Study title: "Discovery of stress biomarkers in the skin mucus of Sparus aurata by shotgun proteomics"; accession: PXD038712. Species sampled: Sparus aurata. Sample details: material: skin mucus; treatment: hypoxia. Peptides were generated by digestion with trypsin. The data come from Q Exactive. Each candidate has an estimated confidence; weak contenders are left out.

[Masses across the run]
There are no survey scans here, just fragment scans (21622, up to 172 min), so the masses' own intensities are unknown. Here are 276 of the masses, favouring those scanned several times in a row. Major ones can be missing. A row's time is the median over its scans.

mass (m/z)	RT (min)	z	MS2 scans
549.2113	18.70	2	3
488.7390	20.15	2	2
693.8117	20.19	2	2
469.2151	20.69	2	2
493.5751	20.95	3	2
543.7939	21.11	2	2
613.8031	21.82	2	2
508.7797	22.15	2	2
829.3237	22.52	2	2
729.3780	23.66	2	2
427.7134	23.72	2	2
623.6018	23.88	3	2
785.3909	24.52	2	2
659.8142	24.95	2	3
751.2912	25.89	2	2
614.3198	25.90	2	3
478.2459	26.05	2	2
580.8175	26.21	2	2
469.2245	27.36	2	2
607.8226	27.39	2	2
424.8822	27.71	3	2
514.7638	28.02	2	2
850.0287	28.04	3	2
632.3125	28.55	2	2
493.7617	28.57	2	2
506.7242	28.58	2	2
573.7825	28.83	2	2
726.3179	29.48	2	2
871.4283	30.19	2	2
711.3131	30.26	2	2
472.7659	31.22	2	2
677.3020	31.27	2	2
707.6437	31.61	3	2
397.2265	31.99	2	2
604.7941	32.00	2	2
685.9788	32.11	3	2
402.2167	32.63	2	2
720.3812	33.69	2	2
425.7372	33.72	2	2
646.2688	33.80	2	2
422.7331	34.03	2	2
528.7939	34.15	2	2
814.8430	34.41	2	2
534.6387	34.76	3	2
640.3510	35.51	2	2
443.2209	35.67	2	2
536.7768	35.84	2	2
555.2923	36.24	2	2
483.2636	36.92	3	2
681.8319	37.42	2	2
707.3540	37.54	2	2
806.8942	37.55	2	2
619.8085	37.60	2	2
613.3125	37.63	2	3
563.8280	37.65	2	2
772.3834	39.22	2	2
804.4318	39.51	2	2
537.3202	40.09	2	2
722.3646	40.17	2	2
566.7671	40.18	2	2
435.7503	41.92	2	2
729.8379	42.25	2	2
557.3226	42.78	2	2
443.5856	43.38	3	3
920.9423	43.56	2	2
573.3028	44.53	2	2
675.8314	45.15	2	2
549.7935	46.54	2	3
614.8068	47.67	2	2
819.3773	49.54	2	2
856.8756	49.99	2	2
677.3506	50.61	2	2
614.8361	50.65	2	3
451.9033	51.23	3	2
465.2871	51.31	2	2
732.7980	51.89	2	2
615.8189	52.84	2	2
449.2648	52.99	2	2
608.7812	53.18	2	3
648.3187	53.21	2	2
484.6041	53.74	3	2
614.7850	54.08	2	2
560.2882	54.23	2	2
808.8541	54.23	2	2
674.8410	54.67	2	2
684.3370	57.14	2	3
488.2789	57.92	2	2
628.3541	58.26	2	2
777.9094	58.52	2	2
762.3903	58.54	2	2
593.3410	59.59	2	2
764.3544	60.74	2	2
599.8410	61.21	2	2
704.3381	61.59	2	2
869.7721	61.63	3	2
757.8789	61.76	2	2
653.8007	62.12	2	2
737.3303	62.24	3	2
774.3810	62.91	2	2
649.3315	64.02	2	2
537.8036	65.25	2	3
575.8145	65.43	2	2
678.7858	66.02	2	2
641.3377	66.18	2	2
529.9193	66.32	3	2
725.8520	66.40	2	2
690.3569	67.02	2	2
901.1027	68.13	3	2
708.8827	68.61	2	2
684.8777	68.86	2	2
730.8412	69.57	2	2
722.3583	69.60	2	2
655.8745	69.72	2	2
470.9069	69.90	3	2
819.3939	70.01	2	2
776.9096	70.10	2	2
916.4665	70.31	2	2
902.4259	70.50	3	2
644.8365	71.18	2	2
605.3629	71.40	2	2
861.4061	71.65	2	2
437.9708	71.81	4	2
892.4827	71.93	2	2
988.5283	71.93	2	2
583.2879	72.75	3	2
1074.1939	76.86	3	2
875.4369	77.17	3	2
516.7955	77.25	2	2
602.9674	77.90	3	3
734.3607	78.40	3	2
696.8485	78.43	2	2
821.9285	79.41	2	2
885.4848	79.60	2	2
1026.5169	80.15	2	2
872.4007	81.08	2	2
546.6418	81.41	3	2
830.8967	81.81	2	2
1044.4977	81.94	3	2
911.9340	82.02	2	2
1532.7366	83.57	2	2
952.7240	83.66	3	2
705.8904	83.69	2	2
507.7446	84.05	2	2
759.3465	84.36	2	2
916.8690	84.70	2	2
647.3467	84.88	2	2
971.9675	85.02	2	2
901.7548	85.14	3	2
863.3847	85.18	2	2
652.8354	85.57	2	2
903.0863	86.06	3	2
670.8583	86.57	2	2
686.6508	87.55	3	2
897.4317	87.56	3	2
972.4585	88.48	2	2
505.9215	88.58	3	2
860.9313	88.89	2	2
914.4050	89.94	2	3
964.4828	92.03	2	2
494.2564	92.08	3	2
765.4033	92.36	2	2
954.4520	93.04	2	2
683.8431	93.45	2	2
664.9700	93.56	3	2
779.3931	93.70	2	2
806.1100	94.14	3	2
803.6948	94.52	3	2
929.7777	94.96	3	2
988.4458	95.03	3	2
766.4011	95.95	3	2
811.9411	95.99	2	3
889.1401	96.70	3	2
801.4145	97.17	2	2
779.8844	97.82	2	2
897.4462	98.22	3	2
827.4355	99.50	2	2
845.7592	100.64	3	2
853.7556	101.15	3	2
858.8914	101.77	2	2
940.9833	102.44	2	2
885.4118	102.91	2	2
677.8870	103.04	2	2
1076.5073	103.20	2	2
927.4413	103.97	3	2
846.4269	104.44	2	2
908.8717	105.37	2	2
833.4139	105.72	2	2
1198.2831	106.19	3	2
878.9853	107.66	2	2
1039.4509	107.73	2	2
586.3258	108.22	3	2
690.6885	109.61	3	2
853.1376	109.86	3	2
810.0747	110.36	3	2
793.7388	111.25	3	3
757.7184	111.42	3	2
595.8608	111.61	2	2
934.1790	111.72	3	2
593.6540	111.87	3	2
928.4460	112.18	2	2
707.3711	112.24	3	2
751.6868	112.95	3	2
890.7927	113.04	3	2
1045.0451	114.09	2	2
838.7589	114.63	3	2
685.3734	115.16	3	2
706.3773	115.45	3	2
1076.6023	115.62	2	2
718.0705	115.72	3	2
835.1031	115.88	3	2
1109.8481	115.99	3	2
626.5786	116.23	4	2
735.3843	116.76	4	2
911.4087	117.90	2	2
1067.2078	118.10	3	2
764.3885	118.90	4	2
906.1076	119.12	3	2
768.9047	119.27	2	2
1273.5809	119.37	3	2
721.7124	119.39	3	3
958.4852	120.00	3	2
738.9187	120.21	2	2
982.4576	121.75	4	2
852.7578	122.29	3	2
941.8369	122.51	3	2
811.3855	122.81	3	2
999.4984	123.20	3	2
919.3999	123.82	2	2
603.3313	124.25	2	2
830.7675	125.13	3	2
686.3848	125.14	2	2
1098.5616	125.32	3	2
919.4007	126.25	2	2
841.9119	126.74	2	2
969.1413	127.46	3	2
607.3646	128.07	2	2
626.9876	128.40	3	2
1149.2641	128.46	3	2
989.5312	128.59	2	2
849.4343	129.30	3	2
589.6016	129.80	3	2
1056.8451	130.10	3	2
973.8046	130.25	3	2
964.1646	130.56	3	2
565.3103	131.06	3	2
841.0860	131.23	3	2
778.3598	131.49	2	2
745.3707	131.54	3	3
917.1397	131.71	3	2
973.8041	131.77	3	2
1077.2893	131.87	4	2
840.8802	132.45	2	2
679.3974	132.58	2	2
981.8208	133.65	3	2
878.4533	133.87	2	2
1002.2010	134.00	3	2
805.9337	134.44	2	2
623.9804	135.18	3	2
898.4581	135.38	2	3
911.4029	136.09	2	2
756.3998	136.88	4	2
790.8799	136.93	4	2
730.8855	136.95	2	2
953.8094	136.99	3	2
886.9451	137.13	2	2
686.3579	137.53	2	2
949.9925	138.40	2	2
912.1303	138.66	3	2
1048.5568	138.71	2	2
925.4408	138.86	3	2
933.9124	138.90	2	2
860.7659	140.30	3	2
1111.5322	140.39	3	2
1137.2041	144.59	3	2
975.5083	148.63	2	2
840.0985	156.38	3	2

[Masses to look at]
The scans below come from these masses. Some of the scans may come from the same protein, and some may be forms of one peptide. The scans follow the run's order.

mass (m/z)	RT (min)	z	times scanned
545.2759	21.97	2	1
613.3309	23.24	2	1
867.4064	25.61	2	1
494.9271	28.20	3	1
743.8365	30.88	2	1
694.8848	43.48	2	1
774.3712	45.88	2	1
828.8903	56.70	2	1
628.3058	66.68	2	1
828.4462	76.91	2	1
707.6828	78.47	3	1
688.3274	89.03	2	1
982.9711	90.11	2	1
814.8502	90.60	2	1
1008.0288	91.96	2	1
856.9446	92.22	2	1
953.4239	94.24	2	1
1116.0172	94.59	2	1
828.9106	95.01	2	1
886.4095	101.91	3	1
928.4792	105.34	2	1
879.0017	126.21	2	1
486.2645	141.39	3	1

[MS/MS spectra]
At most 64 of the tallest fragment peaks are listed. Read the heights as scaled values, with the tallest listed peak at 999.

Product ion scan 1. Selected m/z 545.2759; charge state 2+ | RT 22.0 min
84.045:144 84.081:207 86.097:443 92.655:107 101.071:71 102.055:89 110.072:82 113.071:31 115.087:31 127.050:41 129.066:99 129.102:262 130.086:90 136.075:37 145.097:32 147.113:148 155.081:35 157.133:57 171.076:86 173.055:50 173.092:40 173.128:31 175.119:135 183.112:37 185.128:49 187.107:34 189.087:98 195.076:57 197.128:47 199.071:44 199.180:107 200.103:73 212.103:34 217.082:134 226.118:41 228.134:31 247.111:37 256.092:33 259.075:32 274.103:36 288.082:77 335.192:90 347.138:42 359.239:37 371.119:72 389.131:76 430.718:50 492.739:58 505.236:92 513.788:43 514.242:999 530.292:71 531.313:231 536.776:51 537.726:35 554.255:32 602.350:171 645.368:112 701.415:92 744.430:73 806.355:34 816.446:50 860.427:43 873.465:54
Best match: TN[Deamidated]GDVAPVSTK - 99%
Peak annotations: 147.113: y1; 335.192: y3; 531.313: y5; 602.350: y6; 701.415: y7; 816.446: y8; 873.465: y9; 217.082: b2; 274.103: b3; 389.131: b4; 129.102: y1-H2O; 130.086: y1-NH3; 199.071: b2-H2O; 256.092: b3-H2O; 371.119: b4-H2O; 189.087: a2; 288.082: int(N[Deamidated]GD); 84.081: K-NH3 immonium

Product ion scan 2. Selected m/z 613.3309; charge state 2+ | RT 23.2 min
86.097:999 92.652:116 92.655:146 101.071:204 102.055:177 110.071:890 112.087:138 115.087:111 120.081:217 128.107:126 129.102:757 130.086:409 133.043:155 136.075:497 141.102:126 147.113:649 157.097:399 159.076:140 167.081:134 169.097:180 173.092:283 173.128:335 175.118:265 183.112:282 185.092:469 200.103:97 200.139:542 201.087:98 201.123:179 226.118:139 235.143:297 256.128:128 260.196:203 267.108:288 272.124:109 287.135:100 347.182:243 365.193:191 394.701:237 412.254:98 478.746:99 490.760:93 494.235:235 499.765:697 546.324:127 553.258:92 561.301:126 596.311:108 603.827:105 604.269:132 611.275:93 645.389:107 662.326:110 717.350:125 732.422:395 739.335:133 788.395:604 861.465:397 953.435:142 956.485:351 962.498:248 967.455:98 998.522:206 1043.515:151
Best match: NIHESVSAQIK - 99%
Peak annotations: 147.113: y1; 260.196: y2; 546.324: y5; 645.389: y6; 732.422: y7; 861.465: y8; 998.522: y9; 499.765: y9^2; 365.193: b3; 494.235: b4; 129.102: y1-H2O; 130.086: y1-NH3; 490.760: y9-H2O^2; 347.182: b3-H2O; 662.326: b6-H2O; 200.139: a2; 159.076: int(SA); 200.103: int(AQ); 267.108: int(HE); 287.135: int(SAQ); 86.097: L/I immonium; 101.071: Q immonium; 102.055: E immonium; 110.071: H immonium

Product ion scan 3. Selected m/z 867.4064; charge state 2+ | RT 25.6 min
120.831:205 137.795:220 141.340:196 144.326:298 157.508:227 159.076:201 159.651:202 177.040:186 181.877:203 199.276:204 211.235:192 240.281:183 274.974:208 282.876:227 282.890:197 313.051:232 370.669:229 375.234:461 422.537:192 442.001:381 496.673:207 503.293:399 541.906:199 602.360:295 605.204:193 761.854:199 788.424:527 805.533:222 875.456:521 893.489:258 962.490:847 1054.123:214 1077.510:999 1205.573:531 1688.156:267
Best match: ASAGNQQDSSGEVQSLR - 99%
Peak annotations: 375.234: y3; 503.293: y4; 602.360: y5; 788.424: y7; 875.456: y8; 962.490: y9; 1077.510: y10; 1205.573: y11; 159.076: b2

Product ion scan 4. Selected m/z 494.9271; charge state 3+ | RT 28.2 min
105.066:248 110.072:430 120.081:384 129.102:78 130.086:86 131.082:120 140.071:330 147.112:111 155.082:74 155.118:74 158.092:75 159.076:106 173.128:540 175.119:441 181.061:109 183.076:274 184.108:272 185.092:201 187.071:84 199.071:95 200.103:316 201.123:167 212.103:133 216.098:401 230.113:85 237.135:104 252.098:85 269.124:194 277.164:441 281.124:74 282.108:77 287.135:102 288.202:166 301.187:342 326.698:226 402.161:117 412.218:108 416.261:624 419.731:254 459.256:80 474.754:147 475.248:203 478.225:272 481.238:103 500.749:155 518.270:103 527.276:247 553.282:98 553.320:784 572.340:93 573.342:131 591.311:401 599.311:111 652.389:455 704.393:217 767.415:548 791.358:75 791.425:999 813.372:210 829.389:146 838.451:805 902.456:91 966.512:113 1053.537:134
Best match: QTSLSQADVHQIR - 99%
Peak annotations: 175.119: y1; 288.202: y2; 416.261: y3; 553.320: y4; 277.164: y4^2; 652.389: y5; 326.698: y5^2; 767.415: y6; 838.451: y7; 419.731: y7^2; 966.512: y8; 1053.537: y9; 527.276: y9^2; 230.113: b2; 158.092: y1-NH3; 474.754: y8-H2O^2; 475.248: y8-NH3^2; 518.270: y9-H2O^2; 212.103: b2-H2O; 412.218: b4-H2O; 813.372: b8-H2O; 159.076: int(AD-CO); 173.128: int(SL-CO); 187.071: int(AD); 200.103: int(QA); 201.123: int(SL); 216.098: int(SQ); 237.135: int(VH); 269.124: int(SQA-H2O); 287.135: int(SQA); 402.161: int(SQAD); 110.072: H immonium

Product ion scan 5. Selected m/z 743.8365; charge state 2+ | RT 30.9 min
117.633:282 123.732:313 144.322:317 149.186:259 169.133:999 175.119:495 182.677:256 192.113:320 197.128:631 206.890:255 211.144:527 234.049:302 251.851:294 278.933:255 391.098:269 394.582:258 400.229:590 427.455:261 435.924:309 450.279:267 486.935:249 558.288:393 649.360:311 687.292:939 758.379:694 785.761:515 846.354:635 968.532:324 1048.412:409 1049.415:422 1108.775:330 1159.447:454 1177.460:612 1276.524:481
Best match: IPVESDTDDDGAPR - 99%
Peak annotations: 175.119: y1; 400.229: y4; 846.354: y8; 1048.412: y10; 1177.460: y11; 1276.524: y12; 687.292: y13^2; 211.144: b2; 1159.447: y11-H2O; 1049.415: y10+i

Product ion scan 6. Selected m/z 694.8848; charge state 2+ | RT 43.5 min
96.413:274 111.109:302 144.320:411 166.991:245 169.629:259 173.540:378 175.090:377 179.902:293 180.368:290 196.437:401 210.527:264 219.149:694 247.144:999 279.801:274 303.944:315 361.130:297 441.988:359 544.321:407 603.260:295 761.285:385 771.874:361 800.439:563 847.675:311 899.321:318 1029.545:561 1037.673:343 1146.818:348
Best match: VFITQQQQIQR - 90%
Peak annotations: 544.321: y4; 800.439: y6; 1029.545: y8; 247.144: b2; 219.149: a2

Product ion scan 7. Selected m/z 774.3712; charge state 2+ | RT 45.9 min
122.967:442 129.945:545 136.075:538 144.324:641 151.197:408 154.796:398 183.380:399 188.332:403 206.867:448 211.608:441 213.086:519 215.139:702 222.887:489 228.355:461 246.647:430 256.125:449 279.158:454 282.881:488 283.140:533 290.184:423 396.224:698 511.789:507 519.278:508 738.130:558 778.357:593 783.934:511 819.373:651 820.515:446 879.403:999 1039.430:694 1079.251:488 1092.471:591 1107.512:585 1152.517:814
Best match: GPQLIC[Carbamidomethyl]TGSDDGTVK - 90%
Peak annotations: 519.278: y5; 778.357: y8; 879.403: y9; 1039.430: y10; 1152.517: y11; 283.140: b3; 396.224: b4

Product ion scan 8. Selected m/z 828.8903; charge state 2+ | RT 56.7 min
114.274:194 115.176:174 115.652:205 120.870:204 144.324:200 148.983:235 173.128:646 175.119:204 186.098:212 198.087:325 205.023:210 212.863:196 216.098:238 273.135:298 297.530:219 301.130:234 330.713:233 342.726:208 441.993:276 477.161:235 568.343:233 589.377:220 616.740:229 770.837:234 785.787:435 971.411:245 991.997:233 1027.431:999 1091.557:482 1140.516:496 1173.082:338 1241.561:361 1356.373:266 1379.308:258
Best match: not identified

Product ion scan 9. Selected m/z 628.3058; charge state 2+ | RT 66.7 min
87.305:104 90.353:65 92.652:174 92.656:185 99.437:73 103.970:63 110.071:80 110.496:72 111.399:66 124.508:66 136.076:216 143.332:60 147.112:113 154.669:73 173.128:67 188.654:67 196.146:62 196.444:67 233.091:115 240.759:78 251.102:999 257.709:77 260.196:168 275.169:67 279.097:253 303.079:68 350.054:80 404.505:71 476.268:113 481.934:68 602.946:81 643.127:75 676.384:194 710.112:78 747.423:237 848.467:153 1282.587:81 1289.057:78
Best match: DYETASLSEIK - 99%
Peak annotations: 147.112: y1; 260.196: y2; 476.268: y4; 676.384: y6; 747.423: y7; 848.467: y8; 279.097: b2; 251.102: a2; 136.076: Y immonium

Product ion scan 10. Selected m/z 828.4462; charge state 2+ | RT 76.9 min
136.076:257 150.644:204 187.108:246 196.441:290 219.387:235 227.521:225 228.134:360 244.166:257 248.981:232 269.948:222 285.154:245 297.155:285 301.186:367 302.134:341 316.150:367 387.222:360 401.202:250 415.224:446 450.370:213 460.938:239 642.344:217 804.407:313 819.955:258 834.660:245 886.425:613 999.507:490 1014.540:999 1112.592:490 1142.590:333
Best match: LSDVVQPLSEAQIEK - 90%
Peak annotations: 804.407: y7; 1014.540: y9; 1142.590: y10; 316.150: b3; 642.344: b6; 302.134: int(SDV); 401.202: int(SDVV)

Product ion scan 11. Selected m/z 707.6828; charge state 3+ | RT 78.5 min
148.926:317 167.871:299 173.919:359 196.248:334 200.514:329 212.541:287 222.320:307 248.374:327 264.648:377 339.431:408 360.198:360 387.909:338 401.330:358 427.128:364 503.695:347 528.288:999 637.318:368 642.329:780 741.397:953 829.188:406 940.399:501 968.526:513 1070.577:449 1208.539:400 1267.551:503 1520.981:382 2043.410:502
Best match: RYMEAQC[Carbamidomethyl]LTGGLVNPAGAGR - 90%
Peak annotations: 360.198: y4; 528.288: y6; 264.648: y6^2; 642.329: y7; 741.397: y8; 968.526: y11; 1267.551: b11

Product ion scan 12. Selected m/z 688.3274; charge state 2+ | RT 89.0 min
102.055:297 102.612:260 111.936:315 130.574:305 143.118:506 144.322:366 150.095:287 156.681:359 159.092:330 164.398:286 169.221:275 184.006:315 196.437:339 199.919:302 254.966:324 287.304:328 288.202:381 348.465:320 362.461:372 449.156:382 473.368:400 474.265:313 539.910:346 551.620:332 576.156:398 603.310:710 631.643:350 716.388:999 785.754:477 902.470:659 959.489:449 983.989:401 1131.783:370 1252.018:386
Best match: ASEEGWLEGELR - 99%
Peak annotations: 288.202: y2; 474.265: y4; 603.310: y5; 716.388: y6; 902.470: y7; 959.489: y8; 102.055: E immonium; 159.092: W immonium

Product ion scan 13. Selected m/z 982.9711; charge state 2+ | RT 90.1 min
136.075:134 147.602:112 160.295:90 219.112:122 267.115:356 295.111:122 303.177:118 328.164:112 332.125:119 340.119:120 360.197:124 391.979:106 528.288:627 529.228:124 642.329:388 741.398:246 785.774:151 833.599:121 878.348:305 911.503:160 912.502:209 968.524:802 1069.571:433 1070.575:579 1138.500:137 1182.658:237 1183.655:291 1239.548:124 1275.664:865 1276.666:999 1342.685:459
Against scan 11, the neutral mass is about 156.10 Da lighter. Recurring here: scan 11's y4, y6, y7, y8 and y11.
Best match: YMEAQC[Carbamidomethyl]LTGGLVNPAGAGR - 99%
Peak annotations: 303.177: y3; 360.197: y4; 528.288: y6; 642.329: y7; 741.398: y8; 911.503: y10; 968.524: y11; 1069.571: y12; 1182.658: y13; 1342.685: y14; 295.111: b2; 878.348: b7-H2O; 267.115: a2; 332.125: int(MEA); 136.075: Y immonium; 1070.575: y12+i; 1183.655: y13+i

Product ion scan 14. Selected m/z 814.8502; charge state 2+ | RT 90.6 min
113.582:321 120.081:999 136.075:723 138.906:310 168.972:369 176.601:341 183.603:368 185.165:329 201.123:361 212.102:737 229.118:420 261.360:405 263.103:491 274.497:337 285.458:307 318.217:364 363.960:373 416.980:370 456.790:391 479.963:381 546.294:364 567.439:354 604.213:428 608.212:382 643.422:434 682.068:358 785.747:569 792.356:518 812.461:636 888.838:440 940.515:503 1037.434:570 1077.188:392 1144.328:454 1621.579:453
Best match: LDFDTMNLEENC[Carbamidomethyl]K - 90%
Peak annotations: 792.356: y6; 1037.434: y8; 229.118: b2; 201.123: a2; 120.081: F immonium

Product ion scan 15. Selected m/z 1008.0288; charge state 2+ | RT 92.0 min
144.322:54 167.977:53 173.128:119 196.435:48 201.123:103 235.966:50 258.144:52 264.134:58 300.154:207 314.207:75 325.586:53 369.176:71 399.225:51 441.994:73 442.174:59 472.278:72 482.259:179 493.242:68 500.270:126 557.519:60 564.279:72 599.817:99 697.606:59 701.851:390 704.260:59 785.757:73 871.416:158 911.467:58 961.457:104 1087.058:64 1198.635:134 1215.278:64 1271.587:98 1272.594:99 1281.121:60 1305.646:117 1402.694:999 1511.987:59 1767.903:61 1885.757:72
Best match: TVIGELPPASSGSALAASVC[Carbamidomethyl]K - 90%
Peak annotations: 493.242: y4; 564.279: y5; 1305.646: y14; 1402.694: y15; 701.851: y15^2; 201.123: b2; 314.207: b3; 500.270: b5; 173.128: a2; 472.278: a5; 258.144: int(ASV); 300.154: int(IGE); 399.225: int(VIGE)

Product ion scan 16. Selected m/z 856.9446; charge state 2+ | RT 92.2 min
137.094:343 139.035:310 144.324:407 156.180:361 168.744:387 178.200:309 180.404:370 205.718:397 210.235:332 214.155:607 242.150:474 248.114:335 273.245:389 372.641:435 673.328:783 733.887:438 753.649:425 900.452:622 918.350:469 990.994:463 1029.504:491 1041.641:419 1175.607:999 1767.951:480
Best match: QLVTELENLPQDASR - 90%
Peak annotations: 673.328: y6; 900.452: y8; 1029.504: y9; 242.150: b2; 214.155: a2

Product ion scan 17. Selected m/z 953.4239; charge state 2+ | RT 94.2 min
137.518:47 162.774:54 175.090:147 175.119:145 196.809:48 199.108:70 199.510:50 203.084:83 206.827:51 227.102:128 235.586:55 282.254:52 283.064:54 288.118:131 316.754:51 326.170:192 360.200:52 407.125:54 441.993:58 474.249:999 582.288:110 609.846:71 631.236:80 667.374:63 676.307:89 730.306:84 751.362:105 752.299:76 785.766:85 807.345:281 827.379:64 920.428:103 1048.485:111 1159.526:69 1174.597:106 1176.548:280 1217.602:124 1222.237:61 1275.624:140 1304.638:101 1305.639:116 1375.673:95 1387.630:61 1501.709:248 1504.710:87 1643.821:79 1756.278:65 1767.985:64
Best match: AMSDPEVQQIMSDPAMR - 90%
Peak annotations: 175.119: y1; 474.249: y4; 676.307: y6; 807.345: y7; 920.428: y8; 1048.485: y9; 1176.548: y10; 1275.624: y11; 1501.709: y13; 751.362: y13^2; 203.084: b2; 631.236: b6; 730.306: b7; 1159.526: y10-NH3; 1387.630: y12-NH3; 175.090: a2; 199.108: int(PE-CO); 227.102: int(PE); 326.170: int(PEV); 582.288: int(PEVQQ)
Probably mixed in: DATLEASC[Carbamidomethyl]GALQNLTANR, charge 2, m/z 952.96; its peaks: 288.118: b3; 360.200: y3; 1217.602: y11; 1304.638: y12; 1375.673: y13; 1504.710: y14

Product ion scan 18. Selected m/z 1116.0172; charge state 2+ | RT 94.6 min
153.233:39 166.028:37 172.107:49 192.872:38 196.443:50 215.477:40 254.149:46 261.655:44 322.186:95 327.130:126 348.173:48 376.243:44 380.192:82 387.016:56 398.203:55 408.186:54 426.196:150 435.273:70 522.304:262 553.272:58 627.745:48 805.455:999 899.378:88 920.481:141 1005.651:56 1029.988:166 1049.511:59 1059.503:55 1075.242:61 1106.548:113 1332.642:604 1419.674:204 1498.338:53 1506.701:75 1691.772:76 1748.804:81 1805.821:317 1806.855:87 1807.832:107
Best match: DGPGVGGGQSSPEGEDPSVSLFR - 99%
Peak annotations: 322.186: y2; 435.273: y3; 522.304: y4; 805.455: y7; 920.481: y8; 1049.511: y9; 1106.548: y10; 1332.642: y12; 1419.674: y13; 1506.701: y14; 1691.772: y16; 1748.804: y17; 1805.821: y18; 1029.988: y21^2; 327.130: b4; 426.196: b5; 899.378: b11; 408.186: b5-H2O; 398.203: a5; 254.149: int(PGV)

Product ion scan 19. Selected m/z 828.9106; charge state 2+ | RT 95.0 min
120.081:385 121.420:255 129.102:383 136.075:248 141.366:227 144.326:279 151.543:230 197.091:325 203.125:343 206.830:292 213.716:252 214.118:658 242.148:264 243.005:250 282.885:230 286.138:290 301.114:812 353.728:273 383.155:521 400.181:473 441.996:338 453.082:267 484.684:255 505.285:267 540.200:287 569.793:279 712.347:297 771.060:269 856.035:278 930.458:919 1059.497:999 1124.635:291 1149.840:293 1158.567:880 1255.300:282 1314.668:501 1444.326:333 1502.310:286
Best match: VNEGVVEFASYSDLK - 99%
Peak annotations: 712.347: y6; 930.458: y8; 1059.497: y9; 1158.567: y10; 1314.668: y12; 214.118: b2; 400.181: b4; 129.102: y1-H2O; 197.091: b2-NH3; 383.155: b4-NH3; 286.138: int(EGV); 301.114: int(NEG); 120.081: F immonium; 136.075: Y immonium

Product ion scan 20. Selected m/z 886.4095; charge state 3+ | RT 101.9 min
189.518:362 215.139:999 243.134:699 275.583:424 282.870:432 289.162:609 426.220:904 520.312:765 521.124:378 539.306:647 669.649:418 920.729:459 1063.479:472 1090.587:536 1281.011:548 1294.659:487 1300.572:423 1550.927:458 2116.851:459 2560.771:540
Best match: LEC[Carbamidomethyl]DWEEITSTGPDGDTVILHNR - 60%
Peak annotations: 289.162: y2; 426.220: y3; 539.306: y4; 243.134: b2; 215.139: a2

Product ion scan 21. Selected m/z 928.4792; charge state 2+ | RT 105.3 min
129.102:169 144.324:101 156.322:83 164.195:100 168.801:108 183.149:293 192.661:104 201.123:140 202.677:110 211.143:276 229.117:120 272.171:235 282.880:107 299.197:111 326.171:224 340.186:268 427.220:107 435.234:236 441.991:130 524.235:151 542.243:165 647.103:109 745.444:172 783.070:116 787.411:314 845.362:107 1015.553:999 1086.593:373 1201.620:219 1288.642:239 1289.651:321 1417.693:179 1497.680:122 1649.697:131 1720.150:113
Best match: DLPLESDAPSSPVIYPR - 99%
Peak annotations: 272.171: y2; 435.234: y3; 1015.553: y9; 1086.593: y10; 1201.620: y11; 1288.642: y12; 1417.693: y13; 229.117: b2; 326.171: b3; 201.123: a2; 183.149: int(LP-CO); 211.143: int(LP); 340.186: int(PLE); 427.220: int(PLES); 542.243: int(PLESD); 1289.651: y12+i

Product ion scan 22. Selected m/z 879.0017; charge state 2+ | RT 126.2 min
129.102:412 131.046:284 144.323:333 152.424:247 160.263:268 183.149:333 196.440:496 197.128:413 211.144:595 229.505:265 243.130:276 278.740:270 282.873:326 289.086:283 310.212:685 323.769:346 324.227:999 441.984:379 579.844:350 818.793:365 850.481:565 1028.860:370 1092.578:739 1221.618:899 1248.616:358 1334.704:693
Best match: VPLLLENQGVVGYLSR - 90%
Peak annotations: 850.481: y8; 1092.578: y10; 1221.618: y11; 1334.704: y12; 197.128: b2; 310.212: b3; 324.227: int(PLL)

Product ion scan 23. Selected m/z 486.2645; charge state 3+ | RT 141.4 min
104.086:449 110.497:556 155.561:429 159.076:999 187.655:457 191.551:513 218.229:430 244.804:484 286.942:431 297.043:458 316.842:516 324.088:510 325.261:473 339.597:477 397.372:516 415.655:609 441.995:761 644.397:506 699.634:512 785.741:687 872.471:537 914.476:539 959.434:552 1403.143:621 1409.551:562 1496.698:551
Best match: VAFPGATDAELLPR - 60%
Peak annotations: 914.476: y8; 959.434: b10

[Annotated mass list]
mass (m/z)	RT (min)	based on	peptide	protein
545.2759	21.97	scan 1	TN[Deamidated]GDVAPVSTK	sh3d21
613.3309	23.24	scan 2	NIHESVSAQIK	CAMK1
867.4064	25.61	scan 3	ASAGNQQDSSGEVQSLR	coro1a
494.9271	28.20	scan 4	QTSLSQADVHQIR	Envoplakin-like (A0A671TZM8)
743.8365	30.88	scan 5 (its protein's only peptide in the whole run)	IPVESDTDDDGAPR	NMD3 (rests on one peptide)
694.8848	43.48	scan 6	VFITQQQQIQR	Envoplakin-like (A0A671TZM8)
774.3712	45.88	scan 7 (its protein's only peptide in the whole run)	GPQLIC[Carbamidomethyl]TGSDDGTVK	SNRNP40 (rests on one peptide)
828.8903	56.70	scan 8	unknown	-
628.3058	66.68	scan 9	DYETASLSEIK	ACTN1
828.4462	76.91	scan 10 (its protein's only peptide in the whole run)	LSDVVQPLSEAQIEK	SYMPK (rests on one peptide)
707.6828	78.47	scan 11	RYMEAQC[Carbamidomethyl]LTGGLVNPAGAGR	Envoplakin-like (A0A671TZM8)
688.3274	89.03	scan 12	ASEEGWLEGELR	sh3d21
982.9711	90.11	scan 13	YMEAQC[Carbamidomethyl]LTGGLVNPAGAGR	Envoplakin-like (A0A671TZM8)
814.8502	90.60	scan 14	LDFDTMNLEENC[Carbamidomethyl]K	st14a
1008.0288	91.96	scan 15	TVIGELPPASSGSALAASVC[Carbamidomethyl]K	CAND1
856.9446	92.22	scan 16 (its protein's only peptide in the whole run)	QLVTELENLPQDASR	CCDC22 (rests on one peptide)
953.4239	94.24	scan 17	AMSDPEVQQIMSDPAMR	STIP1
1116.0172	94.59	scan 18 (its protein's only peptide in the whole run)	DGPGVGGGQSSPEGEDPSVSLFR	ACY1 (rests on one peptide)
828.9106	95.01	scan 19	VNEGVVEFASYSDLK	SRSF5
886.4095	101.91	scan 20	LEC[Carbamidomethyl]DWEEITSTGPDGDTVILHNR (uncertain)	Envoplakin-like (A0A671TZM8), if the peptide is right
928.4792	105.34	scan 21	DLPLESDAPSSPVIYPR	HLA class II histocompatibility antigen, DP alpha 1 chain-like (A0A671TW68)
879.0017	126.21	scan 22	VPLLLENQGVVGYLSR	a variant or close relative of CTPS1
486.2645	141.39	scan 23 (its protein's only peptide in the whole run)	VAFPGATDAELLPR (uncertain)	ArfGAP with dual PH domains 1 (A0A671U8X1), if the peptide is right (rests on one peptide)

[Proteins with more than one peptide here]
- Scans 1 and 12: 2 peptides of SH3 domain containing 21 (sh3d21, A0A671XET6). These scans cover residues 31-42 and 316-326 of its 494 residues.
- Scans 4, 6, 11 and 13: 4 peptides of Envoplakin-like (LOC115575925, A0A671TZM8). These scans cover residues 579-589, 1099-1111 and 1606-1625 of its 1709 residues. Scan 20 may belong here too.